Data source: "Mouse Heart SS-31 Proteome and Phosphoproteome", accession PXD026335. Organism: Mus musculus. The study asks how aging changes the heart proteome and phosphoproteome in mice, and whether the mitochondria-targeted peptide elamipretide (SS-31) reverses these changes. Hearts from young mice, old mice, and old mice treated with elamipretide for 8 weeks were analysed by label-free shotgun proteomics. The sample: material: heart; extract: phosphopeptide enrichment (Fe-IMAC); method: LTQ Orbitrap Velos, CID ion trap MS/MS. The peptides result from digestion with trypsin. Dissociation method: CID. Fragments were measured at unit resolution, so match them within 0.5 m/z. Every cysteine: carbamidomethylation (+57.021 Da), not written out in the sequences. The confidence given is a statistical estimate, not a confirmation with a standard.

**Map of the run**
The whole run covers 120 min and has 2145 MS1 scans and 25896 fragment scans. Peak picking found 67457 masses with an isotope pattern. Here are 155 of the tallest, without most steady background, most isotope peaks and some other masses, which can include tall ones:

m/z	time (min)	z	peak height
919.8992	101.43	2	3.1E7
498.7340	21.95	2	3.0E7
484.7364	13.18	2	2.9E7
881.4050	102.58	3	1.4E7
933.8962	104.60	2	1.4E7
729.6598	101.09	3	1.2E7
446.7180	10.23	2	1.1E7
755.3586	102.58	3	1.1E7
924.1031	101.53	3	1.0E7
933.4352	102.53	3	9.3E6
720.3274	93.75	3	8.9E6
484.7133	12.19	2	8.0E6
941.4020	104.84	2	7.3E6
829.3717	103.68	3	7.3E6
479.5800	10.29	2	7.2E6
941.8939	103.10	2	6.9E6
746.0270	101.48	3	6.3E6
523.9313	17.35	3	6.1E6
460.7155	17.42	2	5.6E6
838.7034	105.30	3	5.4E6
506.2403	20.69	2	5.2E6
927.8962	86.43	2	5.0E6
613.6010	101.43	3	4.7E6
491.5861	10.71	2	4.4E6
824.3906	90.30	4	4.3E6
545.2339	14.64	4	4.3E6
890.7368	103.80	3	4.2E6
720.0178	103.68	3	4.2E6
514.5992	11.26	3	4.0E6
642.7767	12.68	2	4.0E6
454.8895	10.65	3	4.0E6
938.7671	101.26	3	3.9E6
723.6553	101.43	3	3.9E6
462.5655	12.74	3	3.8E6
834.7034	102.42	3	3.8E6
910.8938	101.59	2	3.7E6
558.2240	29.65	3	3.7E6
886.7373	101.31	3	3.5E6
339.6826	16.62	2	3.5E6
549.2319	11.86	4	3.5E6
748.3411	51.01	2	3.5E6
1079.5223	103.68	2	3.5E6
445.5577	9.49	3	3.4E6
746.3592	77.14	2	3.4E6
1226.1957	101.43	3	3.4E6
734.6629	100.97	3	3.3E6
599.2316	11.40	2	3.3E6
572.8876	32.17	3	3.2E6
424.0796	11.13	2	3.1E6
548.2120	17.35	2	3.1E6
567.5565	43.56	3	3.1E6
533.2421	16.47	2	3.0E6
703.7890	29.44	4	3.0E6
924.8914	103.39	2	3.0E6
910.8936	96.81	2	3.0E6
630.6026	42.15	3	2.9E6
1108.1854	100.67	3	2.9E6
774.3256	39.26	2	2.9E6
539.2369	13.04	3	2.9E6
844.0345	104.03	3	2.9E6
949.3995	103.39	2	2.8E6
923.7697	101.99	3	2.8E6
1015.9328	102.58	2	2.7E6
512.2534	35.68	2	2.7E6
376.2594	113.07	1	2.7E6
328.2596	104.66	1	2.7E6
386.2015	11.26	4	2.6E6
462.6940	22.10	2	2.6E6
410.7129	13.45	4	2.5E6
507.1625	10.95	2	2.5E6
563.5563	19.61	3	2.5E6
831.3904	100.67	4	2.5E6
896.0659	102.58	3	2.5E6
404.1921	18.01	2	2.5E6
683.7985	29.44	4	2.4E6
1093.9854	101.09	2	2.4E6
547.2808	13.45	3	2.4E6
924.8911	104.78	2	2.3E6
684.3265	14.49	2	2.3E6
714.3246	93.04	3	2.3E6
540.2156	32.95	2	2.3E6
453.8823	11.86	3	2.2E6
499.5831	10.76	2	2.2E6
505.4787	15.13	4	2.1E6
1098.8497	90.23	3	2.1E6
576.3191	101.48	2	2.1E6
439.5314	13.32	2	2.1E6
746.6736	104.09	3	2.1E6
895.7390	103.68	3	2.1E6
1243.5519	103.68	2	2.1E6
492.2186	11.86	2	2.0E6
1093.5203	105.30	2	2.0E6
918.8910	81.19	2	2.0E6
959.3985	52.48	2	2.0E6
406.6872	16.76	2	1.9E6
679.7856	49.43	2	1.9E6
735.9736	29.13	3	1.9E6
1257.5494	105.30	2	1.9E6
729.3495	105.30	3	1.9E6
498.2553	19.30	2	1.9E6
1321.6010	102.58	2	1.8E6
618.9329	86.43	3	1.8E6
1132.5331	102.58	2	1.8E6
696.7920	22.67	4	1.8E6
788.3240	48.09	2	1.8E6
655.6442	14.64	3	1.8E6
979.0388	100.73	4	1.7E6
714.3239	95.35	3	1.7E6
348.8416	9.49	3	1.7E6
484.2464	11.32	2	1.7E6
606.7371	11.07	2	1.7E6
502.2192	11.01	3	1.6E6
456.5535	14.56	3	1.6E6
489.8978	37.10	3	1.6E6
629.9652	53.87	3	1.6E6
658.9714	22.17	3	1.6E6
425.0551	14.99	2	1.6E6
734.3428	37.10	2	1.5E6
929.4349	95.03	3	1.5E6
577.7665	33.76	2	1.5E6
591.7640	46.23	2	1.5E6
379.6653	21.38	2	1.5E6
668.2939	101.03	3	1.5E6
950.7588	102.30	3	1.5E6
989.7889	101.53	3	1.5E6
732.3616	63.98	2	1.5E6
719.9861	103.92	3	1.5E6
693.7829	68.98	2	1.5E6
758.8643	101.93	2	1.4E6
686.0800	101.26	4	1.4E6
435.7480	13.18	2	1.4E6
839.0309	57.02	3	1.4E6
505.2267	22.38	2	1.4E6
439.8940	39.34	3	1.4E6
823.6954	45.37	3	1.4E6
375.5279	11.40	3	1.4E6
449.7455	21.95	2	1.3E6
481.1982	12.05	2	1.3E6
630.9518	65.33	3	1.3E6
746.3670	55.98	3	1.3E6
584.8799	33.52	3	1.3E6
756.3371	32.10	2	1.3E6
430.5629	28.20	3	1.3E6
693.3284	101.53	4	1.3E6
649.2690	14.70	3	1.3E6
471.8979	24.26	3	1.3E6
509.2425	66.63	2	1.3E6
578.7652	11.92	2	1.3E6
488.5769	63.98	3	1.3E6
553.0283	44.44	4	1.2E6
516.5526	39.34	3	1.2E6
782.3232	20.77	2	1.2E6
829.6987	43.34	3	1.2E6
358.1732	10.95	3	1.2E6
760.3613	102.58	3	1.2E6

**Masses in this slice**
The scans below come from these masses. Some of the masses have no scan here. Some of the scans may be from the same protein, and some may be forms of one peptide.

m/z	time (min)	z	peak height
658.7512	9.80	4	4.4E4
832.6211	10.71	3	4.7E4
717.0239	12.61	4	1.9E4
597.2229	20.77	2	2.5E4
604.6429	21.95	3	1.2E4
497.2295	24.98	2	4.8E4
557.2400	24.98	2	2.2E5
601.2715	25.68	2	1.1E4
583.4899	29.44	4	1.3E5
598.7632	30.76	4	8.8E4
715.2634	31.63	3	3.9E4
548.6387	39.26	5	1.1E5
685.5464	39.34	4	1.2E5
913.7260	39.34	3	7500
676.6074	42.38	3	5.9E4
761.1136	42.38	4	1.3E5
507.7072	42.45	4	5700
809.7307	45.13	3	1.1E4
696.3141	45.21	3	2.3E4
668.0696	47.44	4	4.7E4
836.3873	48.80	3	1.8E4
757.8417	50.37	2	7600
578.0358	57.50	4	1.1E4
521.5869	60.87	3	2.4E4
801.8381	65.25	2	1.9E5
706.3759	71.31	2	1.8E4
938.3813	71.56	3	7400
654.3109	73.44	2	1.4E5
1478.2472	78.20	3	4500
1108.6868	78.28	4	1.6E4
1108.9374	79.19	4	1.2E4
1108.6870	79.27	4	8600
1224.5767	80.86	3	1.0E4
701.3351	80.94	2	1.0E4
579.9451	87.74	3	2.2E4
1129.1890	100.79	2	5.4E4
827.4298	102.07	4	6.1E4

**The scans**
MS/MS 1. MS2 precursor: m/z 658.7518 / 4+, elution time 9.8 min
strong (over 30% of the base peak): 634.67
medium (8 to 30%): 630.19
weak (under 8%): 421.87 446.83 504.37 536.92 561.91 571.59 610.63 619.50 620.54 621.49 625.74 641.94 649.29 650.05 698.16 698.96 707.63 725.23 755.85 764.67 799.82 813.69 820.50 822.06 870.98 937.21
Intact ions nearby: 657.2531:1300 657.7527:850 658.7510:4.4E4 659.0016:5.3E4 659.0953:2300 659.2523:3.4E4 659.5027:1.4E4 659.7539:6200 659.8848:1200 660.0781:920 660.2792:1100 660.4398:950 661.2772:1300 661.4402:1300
Shortlist:
* HQGHSDDDDDDGVS[+79.9663]TEHGHQAHR: likely, 80%
* HQGHSDDDDDDGVST[+79.9663]EHGHQAHR: unlikely, 10%
These differ only in where the modification sits.
Interpreted peaks, assuming the first:
- y5-H2O, 630.19
- p-H3PO4^4, 634.67
- y12^2, 698.16

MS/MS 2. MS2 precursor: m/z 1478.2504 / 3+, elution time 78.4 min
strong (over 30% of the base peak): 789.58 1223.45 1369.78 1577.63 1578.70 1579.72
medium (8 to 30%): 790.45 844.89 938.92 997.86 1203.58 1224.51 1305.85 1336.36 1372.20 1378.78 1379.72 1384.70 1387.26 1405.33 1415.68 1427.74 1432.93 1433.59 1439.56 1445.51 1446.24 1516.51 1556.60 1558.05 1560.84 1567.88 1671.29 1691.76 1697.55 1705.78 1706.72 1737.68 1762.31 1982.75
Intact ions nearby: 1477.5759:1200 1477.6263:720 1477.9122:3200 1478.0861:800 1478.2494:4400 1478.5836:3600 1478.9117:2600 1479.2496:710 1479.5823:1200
Shortlist:
* EGSS[+79.9663]EEESREVTGQQDAQEYENYQPGSLCGYCSFCNR picked at isotope +2: unlikely, 20%
* EGS[+79.9663]SEEESREVTGQQDAQEYENYQPGSLCGYCSFCNR picked at isotope +2: unlikely, 15%
* EGSSEEES[+79.9663]REVTGQQDAQEYENYQPGSLCGYCSFCNR picked at isotope +2: unlikely, 15%
* EGSSEEESREVT[+79.9663]GQQDAQEYENYQPGSLCGYCSFCNR picked at isotope +2: unlikely, 5%
These differ only in where the modification sits.
Interpreted peaks, assuming the first:
- y13^2, 789.58
- y9, 1223.45
- y9 13C, 1224.51
- y10, 1336.36
- b24-H3PO4^2, 1378.78
- y35^3, 1415.68
- b24^2, 1427.74
- b13-H2O, 1439.56
- y25^2, 1516.51
- y13, 1577.63
- y13 13C, 1578.70
- y14, 1705.78
- y14 13C, 1706.72
- y16, 1982.75

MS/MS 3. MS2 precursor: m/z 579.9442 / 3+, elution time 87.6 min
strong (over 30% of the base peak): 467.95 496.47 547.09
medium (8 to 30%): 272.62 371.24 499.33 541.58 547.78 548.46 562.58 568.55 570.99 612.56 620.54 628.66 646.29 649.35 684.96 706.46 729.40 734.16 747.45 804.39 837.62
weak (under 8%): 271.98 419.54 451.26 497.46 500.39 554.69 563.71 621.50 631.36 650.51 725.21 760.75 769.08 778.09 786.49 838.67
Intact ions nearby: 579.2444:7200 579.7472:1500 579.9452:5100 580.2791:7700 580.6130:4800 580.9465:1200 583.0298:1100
Shortlist:
* SLS[+79.9663]DYTGPPQLQVPR: likely, 70%
* S[+79.9663]LSDYTGPPQLQVPR: unlikely, 30%
These differ only in where the modification sits.
Interpreted peaks, assuming the first:
- y3, 371.24
- y7^2, 419.54
- y8^2, 467.95
- y9^2, 496.47
- y4, 499.33
- y4 13C, 500.39
- y10^2, 547.09
- p-H3PO4^3, 547.78
- b5-H3PO4, 548.46
- y5, 612.56
- b11^2, 620.54
- y11^2, 628.66
- b5, 646.29
- b6-H3PO4, 649.35
- b6-H3PO4 13C, 650.51
- b7-H3PO4, 706.46
- b6-H2O, 729.40
- b13^2, 734.16
- b6, 747.45
- b7, 804.39
- y7, 837.62
- y7 13C, 838.67

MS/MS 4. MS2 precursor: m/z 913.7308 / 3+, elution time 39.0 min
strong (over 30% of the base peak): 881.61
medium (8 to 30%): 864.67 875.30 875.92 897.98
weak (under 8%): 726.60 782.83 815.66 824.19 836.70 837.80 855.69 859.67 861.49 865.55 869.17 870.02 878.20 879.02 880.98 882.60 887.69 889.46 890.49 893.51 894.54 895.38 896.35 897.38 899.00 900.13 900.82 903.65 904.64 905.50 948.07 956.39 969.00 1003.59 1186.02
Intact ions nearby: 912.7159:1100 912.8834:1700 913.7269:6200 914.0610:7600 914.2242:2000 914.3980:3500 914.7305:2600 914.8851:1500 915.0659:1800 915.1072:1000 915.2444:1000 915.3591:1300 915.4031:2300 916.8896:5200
Shortlist:
* [-17.0265]-QLHGHREHDNEDLGDS[+79.9663]AENHLPR: probable, 90%
Interpreted peaks:
- b12^2, 726.60

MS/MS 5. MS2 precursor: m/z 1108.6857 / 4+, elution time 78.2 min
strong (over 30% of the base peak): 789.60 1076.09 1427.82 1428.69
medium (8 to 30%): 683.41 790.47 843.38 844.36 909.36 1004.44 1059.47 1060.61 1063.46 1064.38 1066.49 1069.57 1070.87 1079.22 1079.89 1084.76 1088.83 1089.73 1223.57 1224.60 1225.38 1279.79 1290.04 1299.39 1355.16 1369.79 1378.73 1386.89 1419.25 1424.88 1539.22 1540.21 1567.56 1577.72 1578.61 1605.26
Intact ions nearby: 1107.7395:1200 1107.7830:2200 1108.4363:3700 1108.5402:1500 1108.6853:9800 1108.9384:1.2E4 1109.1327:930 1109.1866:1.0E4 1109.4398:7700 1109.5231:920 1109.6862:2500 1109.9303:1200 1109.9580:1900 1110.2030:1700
Shortlist:
* EGSS[+79.9663]EEESREVTGQQDAQEYENYQPGSLCGYCSFCNR picked at isotope +1: unlikely, 25%
* EGS[+79.9663]SEEESREVTGQQDAQEYENYQPGSLCGYCSFCNR picked at isotope +1: unlikely, 20%
* EGSSEEES[+79.9663]REVTGQQDAQEYENYQPGSLCGYCSFCNR picked at isotope +1: unlikely, 15%
* EGSSEEESREVT[+79.9663]GQQDAQEYENYQPGSLCGYCSFCNR picked at isotope +1: unlikely, 5%
These differ only in where the modification sits.
Interpreted peaks, assuming the first:
- y5, 683.41
- y13^2, 789.60
- y6, 843.38
- y8, 1063.46
- b19^2, 1079.22
- y9, 1223.57
- b11, 1299.39
- b24-H3PO4^2, 1378.73
- y34^3, 1386.89
- b24^2, 1427.82
- b27-H2O^2, 1539.22
- b14-H2O, 1567.56
- y13, 1577.72
- y13 13C, 1578.61

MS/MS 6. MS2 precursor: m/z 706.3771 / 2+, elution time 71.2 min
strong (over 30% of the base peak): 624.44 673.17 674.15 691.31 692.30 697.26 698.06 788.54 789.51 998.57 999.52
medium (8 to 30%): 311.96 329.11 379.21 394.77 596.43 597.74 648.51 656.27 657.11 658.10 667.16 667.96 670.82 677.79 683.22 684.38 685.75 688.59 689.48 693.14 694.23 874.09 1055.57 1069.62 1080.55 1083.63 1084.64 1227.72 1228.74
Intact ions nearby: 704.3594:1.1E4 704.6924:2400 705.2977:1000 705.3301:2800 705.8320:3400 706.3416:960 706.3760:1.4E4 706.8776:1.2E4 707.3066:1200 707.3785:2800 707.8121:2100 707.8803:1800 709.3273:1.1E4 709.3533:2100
Shortlist:
* [+27.9949]-RASAPLPGFSAPGR: possible, 40%
Interpreted peaks:
- y3, 329.11
- y8^2, 394.77
- a6, 596.43
- b6, 624.44
- y7, 691.31
- p-H2O^2, 697.26
- y8, 788.54
- y8 13C, 789.51
- y10, 998.57
- y10 13C, 999.52
- y11, 1069.62
- b11, 1083.63
- b11 13C, 1084.64
- y13, 1227.72
- y13 13C, 1228.74

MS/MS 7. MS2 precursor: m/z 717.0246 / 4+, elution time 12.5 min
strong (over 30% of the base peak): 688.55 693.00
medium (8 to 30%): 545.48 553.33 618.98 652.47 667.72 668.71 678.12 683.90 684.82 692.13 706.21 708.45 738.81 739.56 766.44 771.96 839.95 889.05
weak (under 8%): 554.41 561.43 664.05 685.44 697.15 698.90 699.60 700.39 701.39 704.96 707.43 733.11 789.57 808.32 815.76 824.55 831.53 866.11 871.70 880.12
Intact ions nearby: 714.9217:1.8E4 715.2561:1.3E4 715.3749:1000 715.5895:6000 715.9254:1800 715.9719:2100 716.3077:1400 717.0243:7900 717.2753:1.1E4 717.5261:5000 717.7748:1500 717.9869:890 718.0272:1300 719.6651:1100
Shortlist:
* DHEHKDDEDDS[+79.9663]EEDYHHVPSHGR: likely, 75%
* DHEHKDDEDDSEEDY[+79.9663]HHVPSHGR: unlikely, 10%
These differ only in where the modification sits.
Interpreted peaks, assuming the first:
- y9^2, 545.48
- y5, 553.33
- y5 13C, 554.41
- b10^2, 618.98
- y6, 652.47
- y11^2, 667.72
- p-H3PO4^4, 693.00
- b14-H3PO4^2, 839.95
- b14^2, 889.05

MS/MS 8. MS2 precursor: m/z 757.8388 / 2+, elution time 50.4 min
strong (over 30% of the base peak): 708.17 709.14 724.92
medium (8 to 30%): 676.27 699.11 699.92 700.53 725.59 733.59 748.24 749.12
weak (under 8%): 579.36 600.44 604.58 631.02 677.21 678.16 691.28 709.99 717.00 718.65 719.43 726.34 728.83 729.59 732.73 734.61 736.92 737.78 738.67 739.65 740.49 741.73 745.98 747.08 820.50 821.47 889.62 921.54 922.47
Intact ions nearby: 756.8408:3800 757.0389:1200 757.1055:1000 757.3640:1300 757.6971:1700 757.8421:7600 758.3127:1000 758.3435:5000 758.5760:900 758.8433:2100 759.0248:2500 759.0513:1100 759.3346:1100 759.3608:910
Shortlist:
* S[+79.9663]SPELTSESLTQR: possible, 45%
* SS[+79.9663]PELTSESLTQR: possible, 40%
These differ only in where the modification sits.
Interpreted peaks, assuming the first:
- p-H3PO4^2, 709.14
- y6, 733.59
- y6 13C, 734.61
- y7, 820.50
- y7 13C, 821.47
- y8, 921.54
- y8 13C, 922.47

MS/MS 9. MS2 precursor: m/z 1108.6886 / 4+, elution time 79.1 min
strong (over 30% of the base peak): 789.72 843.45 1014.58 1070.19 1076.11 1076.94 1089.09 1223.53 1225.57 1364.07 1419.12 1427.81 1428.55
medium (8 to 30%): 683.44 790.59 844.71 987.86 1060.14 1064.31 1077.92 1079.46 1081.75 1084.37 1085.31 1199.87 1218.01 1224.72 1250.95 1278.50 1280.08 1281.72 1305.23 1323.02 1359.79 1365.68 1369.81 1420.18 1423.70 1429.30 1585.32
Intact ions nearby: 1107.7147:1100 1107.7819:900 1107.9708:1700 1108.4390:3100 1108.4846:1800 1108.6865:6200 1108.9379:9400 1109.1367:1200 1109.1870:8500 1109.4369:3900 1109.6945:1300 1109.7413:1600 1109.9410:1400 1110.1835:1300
Shortlist:
* EGSS[+79.9663]EEESREVTGQQDAQEYENYQPGSLCGYCSFCNR picked at isotope +1: unlikely, 20%
* EGS[+79.9663]SEEESREVTGQQDAQEYENYQPGSLCGYCSFCNR picked at isotope +1: unlikely, 20%
* EGSSEEES[+79.9663]REVTGQQDAQEYENYQPGSLCGYCSFCNR picked at isotope +1: unlikely, 15%
* EGSSEEESREVT[+79.9663]GQQDAQEYENYQPGSLCGYCSFCNR picked at isotope +1: unlikely, 10%
These differ only in where the modification sits.
Interpreted peaks, assuming the first:
- y5, 683.44
- y13^2, 789.72
- y6, 843.45
- b18^2, 1014.58
- p-H3PO4^4, 1084.37
- y9, 1223.53
- y9 13C, 1224.72
- y22^2, 1359.79
- y11 or y23^2, 1423.70
- b24^2, 1427.81

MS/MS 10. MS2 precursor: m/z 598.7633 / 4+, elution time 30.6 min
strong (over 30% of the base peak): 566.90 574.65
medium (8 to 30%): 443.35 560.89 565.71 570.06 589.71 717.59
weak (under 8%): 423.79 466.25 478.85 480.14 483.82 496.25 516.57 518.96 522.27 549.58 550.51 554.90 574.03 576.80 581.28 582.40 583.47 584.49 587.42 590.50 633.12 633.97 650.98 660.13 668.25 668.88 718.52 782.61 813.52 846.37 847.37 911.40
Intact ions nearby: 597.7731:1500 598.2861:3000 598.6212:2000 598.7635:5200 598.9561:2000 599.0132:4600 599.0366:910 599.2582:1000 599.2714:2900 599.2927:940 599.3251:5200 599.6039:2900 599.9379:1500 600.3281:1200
Shortlist:
* ASRGDDEDIS[+79.9663]TEFGHKAPSHR: likely, 75%
* ASRGDDEDIST[+79.9663]EFGHKAPSHR: unlikely, 10%
These differ only in where the modification sits.
Interpreted peaks, assuming the first:
- y4, 496.25
- b15-H2O^3 or b15-NH3^3, 560.89
- b11-H3PO4^2, 565.71
- b15^3, 566.90
- p-H3PO4^4, 574.65
- y11^2, 633.97
- y12^2, 717.59
- y14-H3PO4^2, 782.61
- b8, 846.37
- b8 13C, 847.37

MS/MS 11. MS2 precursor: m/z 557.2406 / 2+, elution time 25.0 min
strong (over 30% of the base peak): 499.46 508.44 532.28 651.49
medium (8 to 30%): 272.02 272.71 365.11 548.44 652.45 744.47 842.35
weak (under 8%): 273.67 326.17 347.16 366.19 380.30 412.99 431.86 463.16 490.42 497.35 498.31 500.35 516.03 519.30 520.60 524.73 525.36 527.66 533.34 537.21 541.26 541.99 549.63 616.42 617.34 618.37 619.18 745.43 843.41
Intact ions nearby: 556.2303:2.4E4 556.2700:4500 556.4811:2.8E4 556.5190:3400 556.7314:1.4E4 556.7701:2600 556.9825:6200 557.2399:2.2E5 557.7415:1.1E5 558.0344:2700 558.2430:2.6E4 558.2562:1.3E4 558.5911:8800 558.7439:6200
Shortlist:
* [-17.0265]-QPSS[+79.9663]PGPQPR: possible, 45%
* [-17.0265]-QPS[+79.9663]SPGPQPR: possible, 45%
These differ only in where the modification sits.
Interpreted peaks, assuming the first:
- y2, 272.02
- b4-H3PO4, 365.11
- b4-H3PO4 13C, 366.19
- b4, 463.16
- y4, 497.35
- y4 13C, 498.31
- p-H3PO4^2, 508.44
- b6-H3PO4, 519.30
- p-H2O^2, 548.44
- b6, 617.34
- b6 13C, 618.37
- y6, 651.49
- y6 13C, 652.45
- b8-H3PO4, 744.47
- b8-H3PO4 13C, 745.43
- b8, 842.35
- b8 13C, 843.41

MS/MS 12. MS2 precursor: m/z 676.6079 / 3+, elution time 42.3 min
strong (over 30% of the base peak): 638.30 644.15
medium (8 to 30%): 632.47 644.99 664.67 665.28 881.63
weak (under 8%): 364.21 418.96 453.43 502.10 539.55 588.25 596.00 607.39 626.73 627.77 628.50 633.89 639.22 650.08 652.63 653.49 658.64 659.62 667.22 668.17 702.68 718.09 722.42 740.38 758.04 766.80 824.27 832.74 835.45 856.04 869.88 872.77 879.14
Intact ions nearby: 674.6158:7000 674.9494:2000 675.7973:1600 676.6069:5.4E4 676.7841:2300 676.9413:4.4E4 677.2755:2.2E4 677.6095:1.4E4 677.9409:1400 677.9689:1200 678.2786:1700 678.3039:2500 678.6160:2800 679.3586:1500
Shortlist:
* EHDNEDLGDS[+79.9663]AENHLPR: confident, 99%
Interpreted peaks:
- y8-H3PO4^2, 453.43
- y11-H3PO4^2, 596.00
- b11^2, 632.47
- p-H3PO4^3, 644.15
- y15^2, 881.63

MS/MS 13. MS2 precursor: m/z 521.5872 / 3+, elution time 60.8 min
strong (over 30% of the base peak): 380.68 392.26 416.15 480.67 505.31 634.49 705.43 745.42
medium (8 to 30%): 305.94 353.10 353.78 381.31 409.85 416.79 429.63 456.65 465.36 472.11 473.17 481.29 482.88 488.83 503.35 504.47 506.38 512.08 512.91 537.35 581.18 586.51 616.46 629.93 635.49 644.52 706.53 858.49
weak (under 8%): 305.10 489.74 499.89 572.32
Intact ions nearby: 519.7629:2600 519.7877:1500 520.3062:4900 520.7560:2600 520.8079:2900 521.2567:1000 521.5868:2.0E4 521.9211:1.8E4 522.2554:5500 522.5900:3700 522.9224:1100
Shortlist:
* KTGS[+79.9663]YGALAEISASK: likely, 65%
* KT[+79.9663]GSYGALAEISASK: unlikely, 25%
These differ only in where the modification sits.
Interpreted peaks, assuming the first:
- y3, 305.10
- b8-H3PO4^2, 380.68
- y4, 392.26
- y8^2, 409.85
- b9-H3PO4^2, 416.15
- b8^2, 429.63
- b10-H3PO4^2, 480.67
- y5, 505.31
- y5 13C, 506.38
- b11-H3PO4^2, 537.35
- b12-H3PO4^2, 581.18
- b11^2, 586.51
- b13-H3PO4^2 or y6-H2O, 616.46
- b12^2 or y12-H2O^2, 629.93
- y6, 634.49
- y6 13C, 635.49
- y7, 705.43
- y7 13C, 706.53
- b7, 745.42
- b8, 858.49

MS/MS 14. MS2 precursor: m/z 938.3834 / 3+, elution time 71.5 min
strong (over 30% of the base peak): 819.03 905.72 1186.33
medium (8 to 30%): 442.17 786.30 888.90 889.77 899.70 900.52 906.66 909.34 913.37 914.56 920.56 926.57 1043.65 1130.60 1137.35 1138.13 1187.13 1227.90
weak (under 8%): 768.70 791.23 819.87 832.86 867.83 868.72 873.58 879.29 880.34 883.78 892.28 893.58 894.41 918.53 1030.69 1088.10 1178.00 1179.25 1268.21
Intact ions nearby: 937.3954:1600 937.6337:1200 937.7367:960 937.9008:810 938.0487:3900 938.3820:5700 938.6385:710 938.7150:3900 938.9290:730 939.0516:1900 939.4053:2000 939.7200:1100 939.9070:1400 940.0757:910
Shortlist:
* LFT[+79.9663]PTNS[+79.9663]QVEEEDKEEEENATGR picked at isotope +1: unlikely, 20%
* LFT[+79.9663]PTNSQVEEEDKEEEENAT[+79.9663]GR picked at isotope +1: unlikely, 10%
* LFT[+79.9663]PT[+79.9663]NSQVEEEDKEEEENATGR picked at isotope +1: unlikely, 5%
These differ only in where the modification sits.
Interpreted peaks, assuming the first:
- b3, 442.17
- y20^3, 791.23
- y21-H3PO4^3, 819.03
- y14^2, 832.86
- y22-H3PO4^3, 867.83
- y15-H2O^2, 873.58
- p-H3PO4^3, 905.72
- y19^2 or y20-H3PO4^2, 1137.35
- y20^2, 1186.33

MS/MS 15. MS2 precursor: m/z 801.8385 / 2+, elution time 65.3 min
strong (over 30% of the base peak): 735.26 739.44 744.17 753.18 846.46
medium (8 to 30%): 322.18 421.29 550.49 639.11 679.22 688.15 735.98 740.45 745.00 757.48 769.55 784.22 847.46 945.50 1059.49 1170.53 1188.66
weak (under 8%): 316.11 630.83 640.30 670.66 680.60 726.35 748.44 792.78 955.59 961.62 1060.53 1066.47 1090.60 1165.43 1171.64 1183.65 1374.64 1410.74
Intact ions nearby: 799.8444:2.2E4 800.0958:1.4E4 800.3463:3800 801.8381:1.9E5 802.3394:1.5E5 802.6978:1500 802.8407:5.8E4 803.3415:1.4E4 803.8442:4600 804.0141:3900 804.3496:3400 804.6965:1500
Shortlist:
* EVGEENVS[+79.9663]EEVFR: confident, 99%
Interpreted peaks:
- y2, 322.18
- y3, 421.29
- y4, 550.49
- y11-H3PO4^2, 639.11
- y5 or y11-H2O^2, 679.22
- y11^2, 688.15
- b7-H2O, 739.44
- y6-H3PO4, 748.44
- p-H3PO4^2, 753.18
- b7, 757.48
- p-H2O^2, 792.78
- y6, 846.46
- y7, 945.50
- b9-H3PO4, 955.59
- y8-H3PO4, 961.62
- y8, 1059.49
- y8 13C, 1060.53
- y9-H3PO4, 1090.60
- b10-NH3, 1165.43
- y9-H2O, 1170.53
- b11-H3PO4, 1183.65
- y9, 1188.66
- y11, 1374.64
- b12-H2O, 1410.74

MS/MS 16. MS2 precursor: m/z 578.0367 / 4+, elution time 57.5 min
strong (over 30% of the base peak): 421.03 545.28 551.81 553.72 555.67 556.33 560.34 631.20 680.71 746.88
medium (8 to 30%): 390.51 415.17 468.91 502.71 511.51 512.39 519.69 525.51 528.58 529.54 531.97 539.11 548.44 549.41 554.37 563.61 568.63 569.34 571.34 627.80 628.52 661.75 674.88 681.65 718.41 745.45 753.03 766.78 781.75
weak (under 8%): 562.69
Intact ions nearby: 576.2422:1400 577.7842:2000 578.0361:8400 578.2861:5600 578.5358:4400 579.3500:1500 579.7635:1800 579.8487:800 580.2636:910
Shortlist:
* HRSSIS[+79.9663]GPFPPSSSLHSVPPR: unlikely, 20%
* HRSS[+79.9663]ISGPFPPSSSLHSVPPR: unlikely, 10%
* HRS[+79.9663]SISGPFPPSSSLHSVPPR: unlikely, 10%
These differ only in where the modification sits.
Interpreted peaks, assuming the first:
- y12^3, 421.03
- p-H3PO4^4, 553.72
- y12^2, 631.20
- b14^2 or y14^2, 753.03
- y15^2, 781.75

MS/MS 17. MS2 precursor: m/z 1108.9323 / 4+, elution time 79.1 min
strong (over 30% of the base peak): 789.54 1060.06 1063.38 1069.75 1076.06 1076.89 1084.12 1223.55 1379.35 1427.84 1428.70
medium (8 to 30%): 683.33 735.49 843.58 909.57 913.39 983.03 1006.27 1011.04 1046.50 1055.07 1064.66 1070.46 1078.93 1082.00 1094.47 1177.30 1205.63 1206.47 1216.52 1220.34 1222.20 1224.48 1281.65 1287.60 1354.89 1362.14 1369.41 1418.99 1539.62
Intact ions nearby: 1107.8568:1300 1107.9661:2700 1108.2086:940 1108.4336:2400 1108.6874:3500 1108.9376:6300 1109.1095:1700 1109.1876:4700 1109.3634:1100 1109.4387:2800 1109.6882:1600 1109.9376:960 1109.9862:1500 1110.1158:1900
Shortlist:
* EGS[+79.9663]SEEESREVTGQQDAQEYEN[+0.9840]YQPGSLCGYCSFCNR picked at isotope +1: unlikely, 15%
* EGSS[+79.9663]EEESREVTGQQDAQEYENYQPGSLCGYCSFCNR picked at isotope +2: unlikely, 10%
* EGS[+79.9663]SEEESREVTGQQDAQEYENYQPGSLCGYCSFCNR picked at isotope +2: unlikely, 10%
* EGSSEEES[+79.9663]REVTGQQDAQEYENYQPGSLCGYCSFCNR picked at isotope +2: unlikely, 5%
Interpreted peaks, assuming the first:
- y5, 683.33
- y13^2, 789.54
- y6, 843.58
- y7, 1006.27
- y8-NH3, 1046.50
- y8, 1063.38
- b19^2, 1078.93
- p-H3PO4^4, 1084.12
- y9, 1223.55
- y9 13C, 1224.48
- b11-H2O, 1281.65
- b24-H3PO4^2, 1379.35
- b25-H3PO4^2 or b24^2, 1427.84
- b27-H2O^2, 1539.62

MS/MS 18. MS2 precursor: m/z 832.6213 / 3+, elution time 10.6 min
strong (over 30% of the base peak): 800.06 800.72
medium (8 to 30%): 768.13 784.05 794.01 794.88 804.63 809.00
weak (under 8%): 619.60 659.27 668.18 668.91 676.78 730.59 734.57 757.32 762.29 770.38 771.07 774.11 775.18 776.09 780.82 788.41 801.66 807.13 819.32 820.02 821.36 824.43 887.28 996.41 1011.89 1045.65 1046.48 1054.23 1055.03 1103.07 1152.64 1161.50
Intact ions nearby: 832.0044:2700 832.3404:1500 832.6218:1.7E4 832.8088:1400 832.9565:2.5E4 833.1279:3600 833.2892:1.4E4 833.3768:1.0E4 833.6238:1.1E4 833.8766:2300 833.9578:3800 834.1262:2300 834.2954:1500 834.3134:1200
Shortlist:
* YQDHEEEDDGDS[+79.9663]DEDSHTHR: possible, 45%
* YQDHEEEDDGDSDEDS[+79.9663]HTHR: unlikely, 30%
* YQDHEEEDDGDSDEDSHT[+79.9663]HR: unlikely, 15%
These differ only in where the modification sits.
Interpreted peaks, assuming the first:
- y12-H3PO4^2, 676.78
- p-H3PO4^3, 800.06
- b8, 1046.48
- y18^2, 1103.07

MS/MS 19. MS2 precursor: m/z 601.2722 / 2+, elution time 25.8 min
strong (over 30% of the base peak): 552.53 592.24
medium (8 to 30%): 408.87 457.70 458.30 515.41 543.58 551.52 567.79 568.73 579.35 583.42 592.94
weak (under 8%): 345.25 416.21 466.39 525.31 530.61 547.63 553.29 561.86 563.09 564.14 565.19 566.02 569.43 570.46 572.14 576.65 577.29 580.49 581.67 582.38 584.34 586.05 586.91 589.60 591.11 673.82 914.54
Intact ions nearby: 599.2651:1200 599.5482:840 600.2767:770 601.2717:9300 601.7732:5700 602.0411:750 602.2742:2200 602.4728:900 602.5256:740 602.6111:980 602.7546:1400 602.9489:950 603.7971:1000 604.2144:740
Shortlist:
* ATDPAS[+79.9663]PHIGR: likely, 80%
Interpreted peaks:
- y3, 345.25
- y8-H3PO4^2, 408.87
- y8^2, 457.70
- y9^2, 515.41
- b6-H3PO4, 525.31
- p-H3PO4^2, 552.53
- y5, 579.35
- p-H2O^2, 592.24
- y8, 914.54

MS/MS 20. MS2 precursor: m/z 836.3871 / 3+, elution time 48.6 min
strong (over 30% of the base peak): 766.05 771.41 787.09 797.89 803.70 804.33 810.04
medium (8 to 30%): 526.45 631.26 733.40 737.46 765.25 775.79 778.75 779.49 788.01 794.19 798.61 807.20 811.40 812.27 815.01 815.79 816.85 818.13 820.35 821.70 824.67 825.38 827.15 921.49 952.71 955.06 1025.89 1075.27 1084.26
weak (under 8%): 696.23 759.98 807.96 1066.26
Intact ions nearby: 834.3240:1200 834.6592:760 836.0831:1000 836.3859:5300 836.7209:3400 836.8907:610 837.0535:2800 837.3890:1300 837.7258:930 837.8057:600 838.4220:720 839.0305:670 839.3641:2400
Shortlist:
* LVKEESARS[+79.9663]S[+79.9663]PELTSESLTQR: possible, 55%
* LVKEES[+79.9663]ARSS[+79.9663]PELTSESLTQR: unlikely, 35%
* LVKEES[+79.9663]ARS[+79.9663]SPELTSESLTQR: unlikely, 5%
These differ only in where the modification sits.
Interpreted peaks, assuming the first:
- y6, 733.40
- b12^2, 737.46
- y19^3 or y20-H3PO4^3, 766.05
- b13^2, 794.19
- y13^2, 797.89
- p-H3PO4^3, 803.70
- y7, 820.35
- y14-H3PO4^2, 827.15
- y8, 921.49
- b16^2, 952.71
- y16^2, 955.06
- y18^2, 1084.26

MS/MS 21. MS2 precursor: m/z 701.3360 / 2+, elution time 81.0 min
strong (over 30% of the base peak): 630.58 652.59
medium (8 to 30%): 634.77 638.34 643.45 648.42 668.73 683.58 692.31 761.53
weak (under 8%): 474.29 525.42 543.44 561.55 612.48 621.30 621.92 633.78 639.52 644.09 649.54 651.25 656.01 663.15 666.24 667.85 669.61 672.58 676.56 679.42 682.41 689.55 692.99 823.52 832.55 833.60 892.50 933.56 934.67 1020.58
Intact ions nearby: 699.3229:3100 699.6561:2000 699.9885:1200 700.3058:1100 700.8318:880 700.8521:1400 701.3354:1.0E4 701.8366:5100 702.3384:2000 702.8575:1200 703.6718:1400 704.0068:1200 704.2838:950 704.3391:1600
Shortlist:
* TS[+79.9663]LSTALSSGLER: possible, 60%
* T[+79.9663]SLSTALSSGLER: unlikely, 25%
* TSLS[+79.9663]TALSSGLER: unlikely, 5%
These differ only in where the modification sits.
Interpreted peaks, assuming the first:
- y4, 474.29
- y6, 648.42
- y6 13C, 649.54
- p-H3PO4^2, 652.59
- p-H2O^2, 692.31
- y7, 761.53
- b8-H2O, 823.52
- y8, 832.55
- y9, 933.56
- y9 13C, 934.67
- y10, 1020.58

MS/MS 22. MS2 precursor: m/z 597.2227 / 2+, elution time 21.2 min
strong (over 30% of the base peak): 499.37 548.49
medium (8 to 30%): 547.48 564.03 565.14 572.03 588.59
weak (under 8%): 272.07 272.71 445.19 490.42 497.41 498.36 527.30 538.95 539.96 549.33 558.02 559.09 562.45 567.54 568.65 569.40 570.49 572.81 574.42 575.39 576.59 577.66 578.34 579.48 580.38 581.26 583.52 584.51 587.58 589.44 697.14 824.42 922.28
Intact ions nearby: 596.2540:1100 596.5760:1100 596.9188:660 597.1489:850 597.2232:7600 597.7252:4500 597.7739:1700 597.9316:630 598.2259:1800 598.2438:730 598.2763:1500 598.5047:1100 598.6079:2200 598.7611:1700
Shortlist:
* [-17.0265]-QPS[+79.9663]S[+79.9663]PGPQPR: probable, 90%
Interpreted peaks:
- y2, 272.07
- b4-H3PO4, 445.19
- y4, 497.41
- p-H3PO4^2, 548.49
- b6, 697.14
- b8-H3PO4, 824.42
- b8, 922.28

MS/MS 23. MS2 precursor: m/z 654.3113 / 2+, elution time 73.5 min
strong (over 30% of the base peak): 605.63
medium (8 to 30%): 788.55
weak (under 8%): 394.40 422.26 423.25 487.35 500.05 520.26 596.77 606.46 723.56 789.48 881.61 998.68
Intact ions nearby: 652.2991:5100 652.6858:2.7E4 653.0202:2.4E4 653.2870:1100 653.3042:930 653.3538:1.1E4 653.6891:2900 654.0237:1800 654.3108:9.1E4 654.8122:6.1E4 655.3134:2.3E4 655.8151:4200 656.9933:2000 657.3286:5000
Shortlist:
* AS[+79.9663]APLPGFSAPGR: probable, 90%
Interpreted peaks:
- b5-H3PO4, 422.26
- b5-H3PO4 13C, 423.25
- y5, 487.35
- y10^2, 500.05
- b5, 520.26
- p-H3PO4^2, 605.63
- b8-H3PO4, 723.56
- y8, 788.55
- y8 13C, 789.48
- b10-H3PO4, 881.61

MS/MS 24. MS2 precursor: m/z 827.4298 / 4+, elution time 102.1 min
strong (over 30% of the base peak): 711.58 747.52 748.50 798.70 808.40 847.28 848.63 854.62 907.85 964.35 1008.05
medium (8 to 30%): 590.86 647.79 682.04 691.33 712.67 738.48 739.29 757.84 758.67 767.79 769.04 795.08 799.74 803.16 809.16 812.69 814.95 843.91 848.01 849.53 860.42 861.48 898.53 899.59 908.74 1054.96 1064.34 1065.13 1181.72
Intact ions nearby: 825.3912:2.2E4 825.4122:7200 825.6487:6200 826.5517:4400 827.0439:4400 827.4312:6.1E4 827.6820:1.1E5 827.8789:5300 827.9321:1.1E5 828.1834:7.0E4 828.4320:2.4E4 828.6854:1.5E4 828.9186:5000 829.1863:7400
Shortlist:
* PAAVTSALSPEGVLSIQATPASAQAQLPS[+79.9663]PPAAK: probable, 85%
Interpreted peaks:
- b8, 711.58
- y7, 747.52
- y7 13C, 748.50
- b9, 798.70
- b9 13C, 799.74
- y17^2, 843.91
- b18^2, 847.28
- y8, 860.42
- y18^2, 907.85
- y19^2, 964.35
- y21^2, 1064.34

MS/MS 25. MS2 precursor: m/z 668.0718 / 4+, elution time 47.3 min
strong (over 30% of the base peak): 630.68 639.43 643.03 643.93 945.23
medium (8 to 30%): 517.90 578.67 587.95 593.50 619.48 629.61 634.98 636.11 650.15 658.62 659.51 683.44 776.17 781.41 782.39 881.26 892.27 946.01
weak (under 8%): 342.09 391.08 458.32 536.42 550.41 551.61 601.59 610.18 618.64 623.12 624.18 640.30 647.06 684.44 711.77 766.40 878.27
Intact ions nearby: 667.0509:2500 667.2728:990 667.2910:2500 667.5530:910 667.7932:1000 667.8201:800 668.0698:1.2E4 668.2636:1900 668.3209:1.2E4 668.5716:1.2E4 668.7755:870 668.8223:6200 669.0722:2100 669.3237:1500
Shortlist:
* [-17.0265]-QGHREPVQGEIAHQPLQPTGPS[+79.9663]SR: possible, 40%
* [-17.0265]-QGHREPVQGEIAHQPLQPTGPSS[+79.9663]R: unlikely, 35%
* [-17.0265]-QGHREPVQGEIAHQPLQPT[+79.9663]GPSSR: unlikely, 10%
These differ only in where the modification sits.
Interpreted peaks, assuming the first:
- y7-H3PO4^2, 342.09
- y7^2, 391.08
- b8^2, 458.32
- b14^3 or y14-H2O^3, 517.90
- b16^3, 587.95
- b17^3, 630.68
- p-H3PO4^4, 643.93
- y7-H3PO4, 683.44
- b13^2, 711.77
- b14^2 or y14-H2O^2, 776.17
- y7, 781.41
- y7 13C, 782.39
- b16^2, 881.26
- y8-NH3, 892.27
- b17^2, 945.23

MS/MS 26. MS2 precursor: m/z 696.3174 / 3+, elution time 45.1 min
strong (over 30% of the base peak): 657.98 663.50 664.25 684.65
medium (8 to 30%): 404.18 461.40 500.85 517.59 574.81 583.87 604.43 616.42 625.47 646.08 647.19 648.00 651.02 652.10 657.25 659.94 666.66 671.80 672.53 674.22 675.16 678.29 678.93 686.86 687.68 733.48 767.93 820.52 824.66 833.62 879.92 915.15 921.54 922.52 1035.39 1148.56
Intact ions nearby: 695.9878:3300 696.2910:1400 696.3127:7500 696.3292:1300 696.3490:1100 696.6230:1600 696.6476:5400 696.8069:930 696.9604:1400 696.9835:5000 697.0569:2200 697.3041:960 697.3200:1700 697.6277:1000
Shortlist:
* EESARSS[+79.9663]PELTSESLTQR: possible, 50%
* EESARS[+79.9663]SPELTSESLTQR: unlikely, 20%
* EES[+79.9663]ARSSPELTSESLTQR: unlikely, 20%
These differ only in where the modification sits.
Interpreted peaks, assuming the first:
- y3, 404.18
- y8^2, 461.40
- b10-H2O^2, 574.81
- b10^2, 583.87
- y5, 604.43
- b11-H2O^2, 625.47
- p-H3PO4^3, 663.50
- y6, 733.48
- y7, 820.52
- b15-H2O^2, 833.62
- y16^2, 915.15
- y8, 921.54
- y8 13C, 922.52
- b10-H2O, 1148.56

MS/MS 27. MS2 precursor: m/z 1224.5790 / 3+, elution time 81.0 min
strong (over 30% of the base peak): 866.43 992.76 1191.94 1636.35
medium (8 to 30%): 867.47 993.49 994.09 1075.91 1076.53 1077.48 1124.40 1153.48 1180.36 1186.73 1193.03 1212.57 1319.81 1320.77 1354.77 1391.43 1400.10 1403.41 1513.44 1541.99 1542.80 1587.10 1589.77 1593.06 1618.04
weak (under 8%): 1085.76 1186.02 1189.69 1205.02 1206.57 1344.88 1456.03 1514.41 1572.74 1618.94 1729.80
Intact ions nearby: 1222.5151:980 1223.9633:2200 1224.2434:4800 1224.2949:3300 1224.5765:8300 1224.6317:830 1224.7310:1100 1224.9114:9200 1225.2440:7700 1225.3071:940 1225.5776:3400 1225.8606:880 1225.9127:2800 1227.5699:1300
Shortlist:
* ITSVSTGNLCTEEQS[+79.9663]PPPRPEAYPIPTQTYTR picked at isotope +1: probable, 85%
Interpreted peaks:
- y7, 866.43
- y7 13C, 867.47
- y17^2, 992.76
- y18^2, 1075.91
- y9, 1076.53
- y9 13C, 1077.48
- y31^3, 1186.73
- p-H3PO4^3, 1191.94
- y20^2, 1205.02
- y22^2, 1319.81
- y23^2, 1400.10
- b25^2, 1403.41
- y24^2, 1456.03
- y25^2, 1513.44
- y26^2, 1541.99
- y28-H3PO4^2, 1587.10
- b15-H3PO4, 1589.77

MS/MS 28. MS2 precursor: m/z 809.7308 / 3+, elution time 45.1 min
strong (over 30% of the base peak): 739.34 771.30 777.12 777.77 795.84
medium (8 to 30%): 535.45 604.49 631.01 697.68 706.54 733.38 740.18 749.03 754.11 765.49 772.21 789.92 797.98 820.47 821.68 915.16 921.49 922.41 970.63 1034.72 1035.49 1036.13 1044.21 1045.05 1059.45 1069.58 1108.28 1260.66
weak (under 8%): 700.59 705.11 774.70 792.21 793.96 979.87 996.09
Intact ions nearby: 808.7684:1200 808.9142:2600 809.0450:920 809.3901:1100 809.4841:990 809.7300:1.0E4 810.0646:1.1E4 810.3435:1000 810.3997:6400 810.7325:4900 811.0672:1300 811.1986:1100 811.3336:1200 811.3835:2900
Shortlist:
* LVKEESARSS[+79.9663]PELTSESLTQR: possible, 55%
* LVKEES[+79.9663]ARSSPELTSESLTQR: unlikely, 30%
* LVKEESARS[+79.9663]SPELTSESLTQR: unlikely, 15%
These differ only in where the modification sits.
Interpreted peaks, assuming the first:
- b10-H3PO4^2, 535.45
- y11^2, 631.01
- b12^2, 697.68
- b13-H3PO4^2, 705.11
- y6, 733.38
- y19^3 or b7-H2O, 739.34
- y13-H2O^2, 749.03
- b13^2, 754.11
- p-H3PO4^3, 777.12
- b14-H2O^2 or b14-NH3^2, 795.84
- y7, 820.47
- y16^2, 915.16
- y8, 921.49
- y8 13C, 922.41
- y17-H2O^2, 970.63
- y17^2, 979.87
- y18^2, 1044.21
- b10-H3PO4, 1069.58
- y19^2, 1108.28
- y11, 1260.66

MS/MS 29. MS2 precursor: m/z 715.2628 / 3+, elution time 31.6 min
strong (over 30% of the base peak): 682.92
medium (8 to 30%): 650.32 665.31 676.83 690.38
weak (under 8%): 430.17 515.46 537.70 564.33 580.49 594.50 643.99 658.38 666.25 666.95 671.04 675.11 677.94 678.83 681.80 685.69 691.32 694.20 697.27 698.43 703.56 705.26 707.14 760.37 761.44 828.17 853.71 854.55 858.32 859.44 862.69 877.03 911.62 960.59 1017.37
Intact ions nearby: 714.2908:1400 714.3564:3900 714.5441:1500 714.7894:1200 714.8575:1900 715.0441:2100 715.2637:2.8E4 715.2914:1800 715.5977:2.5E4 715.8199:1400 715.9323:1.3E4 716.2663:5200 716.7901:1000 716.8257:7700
Shortlist:
* SHS[+79.9663]HEDEDGIVS[+79.9663]SEYHR: possible, 55%
* S[+79.9663]HSHEDEDGIVS[+79.9663]SEYHR: unlikely, 30%
* SHS[+79.9663]HEDEDGIVSS[+79.9663]EYHR: unlikely, 10%
These differ only in where the modification sits.
Interpreted peaks, assuming the first:
- y9-H3PO4^2, 515.46
- y9^2, 564.33
- b5, 658.38
- p-H3PO4^3, 682.92
- y6-H3PO4, 760.37
- y6, 858.32
- y14^2, 877.03
- y15^2, 960.59
- b8, 1017.37

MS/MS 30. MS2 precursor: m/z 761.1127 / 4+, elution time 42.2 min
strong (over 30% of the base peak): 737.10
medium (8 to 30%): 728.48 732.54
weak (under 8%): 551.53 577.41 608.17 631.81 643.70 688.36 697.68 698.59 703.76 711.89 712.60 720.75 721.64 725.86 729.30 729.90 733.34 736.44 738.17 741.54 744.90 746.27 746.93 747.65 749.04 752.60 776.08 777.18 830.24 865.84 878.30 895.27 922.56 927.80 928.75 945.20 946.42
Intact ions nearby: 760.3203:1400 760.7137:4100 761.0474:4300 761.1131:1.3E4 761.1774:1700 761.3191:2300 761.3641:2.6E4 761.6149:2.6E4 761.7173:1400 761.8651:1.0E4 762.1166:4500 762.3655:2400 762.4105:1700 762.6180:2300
Shortlist:
* [-17.0265]-QGHREPVQGEIAHQPLQPTGPSSRES[+79.9663]R: unlikely, 30%
* [-17.0265]-QGHREPVQGEIAHQPLQPTGPSS[+79.9663]RESR: unlikely, 25%
* [-17.0265]-QGHREPVQGEIAHQPLQPTGPS[+79.9663]SRESR: unlikely, 25%
* [-17.0265]-QGHREPVQGEIAHQPLQPT[+79.9663]GPSSRESR: unlikely, 10%
These differ only in where the modification sits.
Interpreted peaks, assuming the first:
- b6, 688.36
- b13^2, 711.89
- p-H3PO4^4, 737.10

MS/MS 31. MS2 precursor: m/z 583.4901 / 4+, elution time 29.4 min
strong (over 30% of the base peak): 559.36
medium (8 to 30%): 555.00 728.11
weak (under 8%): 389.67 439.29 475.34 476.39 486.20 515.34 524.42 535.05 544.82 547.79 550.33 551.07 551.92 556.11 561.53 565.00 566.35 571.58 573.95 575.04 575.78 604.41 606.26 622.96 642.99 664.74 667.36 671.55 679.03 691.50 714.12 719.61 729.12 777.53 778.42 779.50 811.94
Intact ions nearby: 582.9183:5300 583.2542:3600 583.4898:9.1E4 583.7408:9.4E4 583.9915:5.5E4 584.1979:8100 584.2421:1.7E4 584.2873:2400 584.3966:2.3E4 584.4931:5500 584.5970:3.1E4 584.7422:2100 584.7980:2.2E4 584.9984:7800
Shortlist:
* [-17.0265]-QRSHS[+79.9663]HEDEDGIVSSEYHR: possible, 50%
* [-17.0265]-QRS[+79.9663]HSHEDEDGIVSSEYHR: possible, 45%
These differ only in where the modification sits.
Interpreted peaks, assuming the first:
- p-H3PO4^4, 559.36
- b10^2, 642.99
- b12-H3PO4^2, 679.03
- y5, 691.50
- b12^2, 728.11
- b13^2, 777.53

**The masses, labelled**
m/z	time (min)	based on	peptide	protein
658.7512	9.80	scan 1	HQGHSDDDDDDGVS[+79.9663]TEHGHQAHR (site uncertain)	Hrc
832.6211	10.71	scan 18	YQDHEEEDDGDS[+79.9663]DEDSHTHR (site uncertain)	Hrc
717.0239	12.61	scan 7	DHEHKDDEDDS[+79.9663]EEDYHHVPSHGR (site uncertain)	Hrc
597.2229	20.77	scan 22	[-17.0265]-QPS[+79.9663]S[+79.9663]PGPQPR	Snta1
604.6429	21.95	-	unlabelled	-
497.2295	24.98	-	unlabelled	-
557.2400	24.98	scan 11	[-17.0265]-QPSS[+79.9663]PGPQPR (site uncertain)	Snta1
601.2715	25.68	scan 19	ATDPAS[+79.9663]PHIGR (uncertain)	Svil, if the peptide is right
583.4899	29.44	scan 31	[-17.0265]-QRSHS[+79.9663]HEDEDGIVSSEYHR (site uncertain)	Hrc
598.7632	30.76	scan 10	ASRGDDEDIS[+79.9663]TEFGHKAPSHR (site uncertain)	Hrc
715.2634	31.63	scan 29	SHS[+79.9663]HEDEDGIVS[+79.9663]SEYHR (site uncertain)	Hrc
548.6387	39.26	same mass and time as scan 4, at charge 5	[-17.0265]-QLHGHREHDNEDLGDS[+79.9663]AENHLPR	Hrc
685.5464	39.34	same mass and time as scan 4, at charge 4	[-17.0265]-QLHGHREHDNEDLGDS[+79.9663]AENHLPR	Hrc
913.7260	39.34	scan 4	[-17.0265]-QLHGHREHDNEDLGDS[+79.9663]AENHLPR	Hrc
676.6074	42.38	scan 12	EHDNEDLGDS[+79.9663]AENHLPR	Hrc
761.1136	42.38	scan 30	[-17.0265]-QGHREPVQGEIAHQPLQPTGPSSRES[+79.9663]R (site uncertain)	Hrc
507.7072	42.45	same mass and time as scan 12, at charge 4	EHDNEDLGDS[+79.9663]AENHLPR	Hrc
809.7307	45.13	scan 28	LVKEESARSS[+79.9663]PELTSESLTQR (site uncertain)	Svil
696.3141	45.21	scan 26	EESARSS[+79.9663]PELTSESLTQR (site uncertain)	Svil
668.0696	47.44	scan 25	[-17.0265]-QGHREPVQGEIAHQPLQPTGPS[+79.9663]SR (site uncertain)	Hrc
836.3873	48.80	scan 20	LVKEESARS[+79.9663]S[+79.9663]PELTSESLTQR (site uncertain)	Svil
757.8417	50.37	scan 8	S[+79.9663]SPELTSESLTQR (site uncertain)	Svil
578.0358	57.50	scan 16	HRSSIS[+79.9663]GPFPPSSSLHSVPPR (only a guess)	Rab11fip5, if the peptide is right
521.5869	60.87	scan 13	KTGS[+79.9663]YGALAEISASK (site uncertain)	Ppp1r12a
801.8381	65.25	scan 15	EVGEENVS[+79.9663]EEVFR	Hrc
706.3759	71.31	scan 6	[+27.9949]-RASAPLPGFSAPGR (only a guess)	Hspb6, if the peptide is right
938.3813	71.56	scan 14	LFT[+79.9663]PTNS[+79.9663]QVEEEDKEEEENATGR picked at isotope +1 (only a guess)	Rab11fip5, if the peptide is right
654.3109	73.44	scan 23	AS[+79.9663]APLPGFSAPGR	Hspb6
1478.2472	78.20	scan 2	EGSS[+79.9663]EEESREVTGQQDAQEYENYQPGSLCGYCSFCNR picked at isotope +2 (only a guess)	Hrc, if the peptide is right
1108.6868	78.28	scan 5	EGSS[+79.9663]EEESREVTGQQDAQEYENYQPGSLCGYCSFCNR picked at isotope +1 (only a guess)	Hrc, if the peptide is right
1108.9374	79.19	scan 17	EGS[+79.9663]SEEESREVTGQQDAQEYEN[+0.9840]YQPGSLCGYCSFCNR picked at isotope +1 (only a guess)	Hrc, if the peptide is right
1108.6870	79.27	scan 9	EGSS[+79.9663]EEESREVTGQQDAQEYENYQPGSLCGYCSFCNR picked at isotope +1 (only a guess)	Hrc, if the peptide is right
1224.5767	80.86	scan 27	ITSVSTGNLCTEEQS[+79.9663]PPPRPEAYPIPTQTYTR picked at isotope +1	Afdn
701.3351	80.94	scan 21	TS[+79.9663]LSTALSSGLER (site uncertain)	Rab11fip5
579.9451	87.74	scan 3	SLS[+79.9663]DYTGPPQLQVPR (site uncertain)	Svil
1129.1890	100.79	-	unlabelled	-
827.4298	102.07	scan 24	PAAVTSALSPEGVLSIQATPASAQAQLPS[+79.9663]PPAAK	Hspb6

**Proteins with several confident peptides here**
- Scans 1, 4, 7, 10, 12, 15, 18, 25, 29, 30 and 31: 11 peptides of Histidine rich calcium binding protein (Hrc, G5E8J6). These scans cover residues 97-109, 114-155, 215-257, 366-388, 465-485 and 495-521 of its 738 residues. Scans 2, 5, 9 and 17 may belong here too.
- Scans 3, 8, 20, 26 and 28: 4 peptides of Supervillin (Svil, Q8K4L3). These scans cover residues 291-311 and 508-522 of its 2170 residues. Scan 19 may belong here too.
- Scans 23 and 24: 2 peptides of Heat shock protein beta-6 (Hspb6, Q5EBG6). These scans cover residues 15-27 and 129-162 of its 162 residues. Scan 6 may belong here too.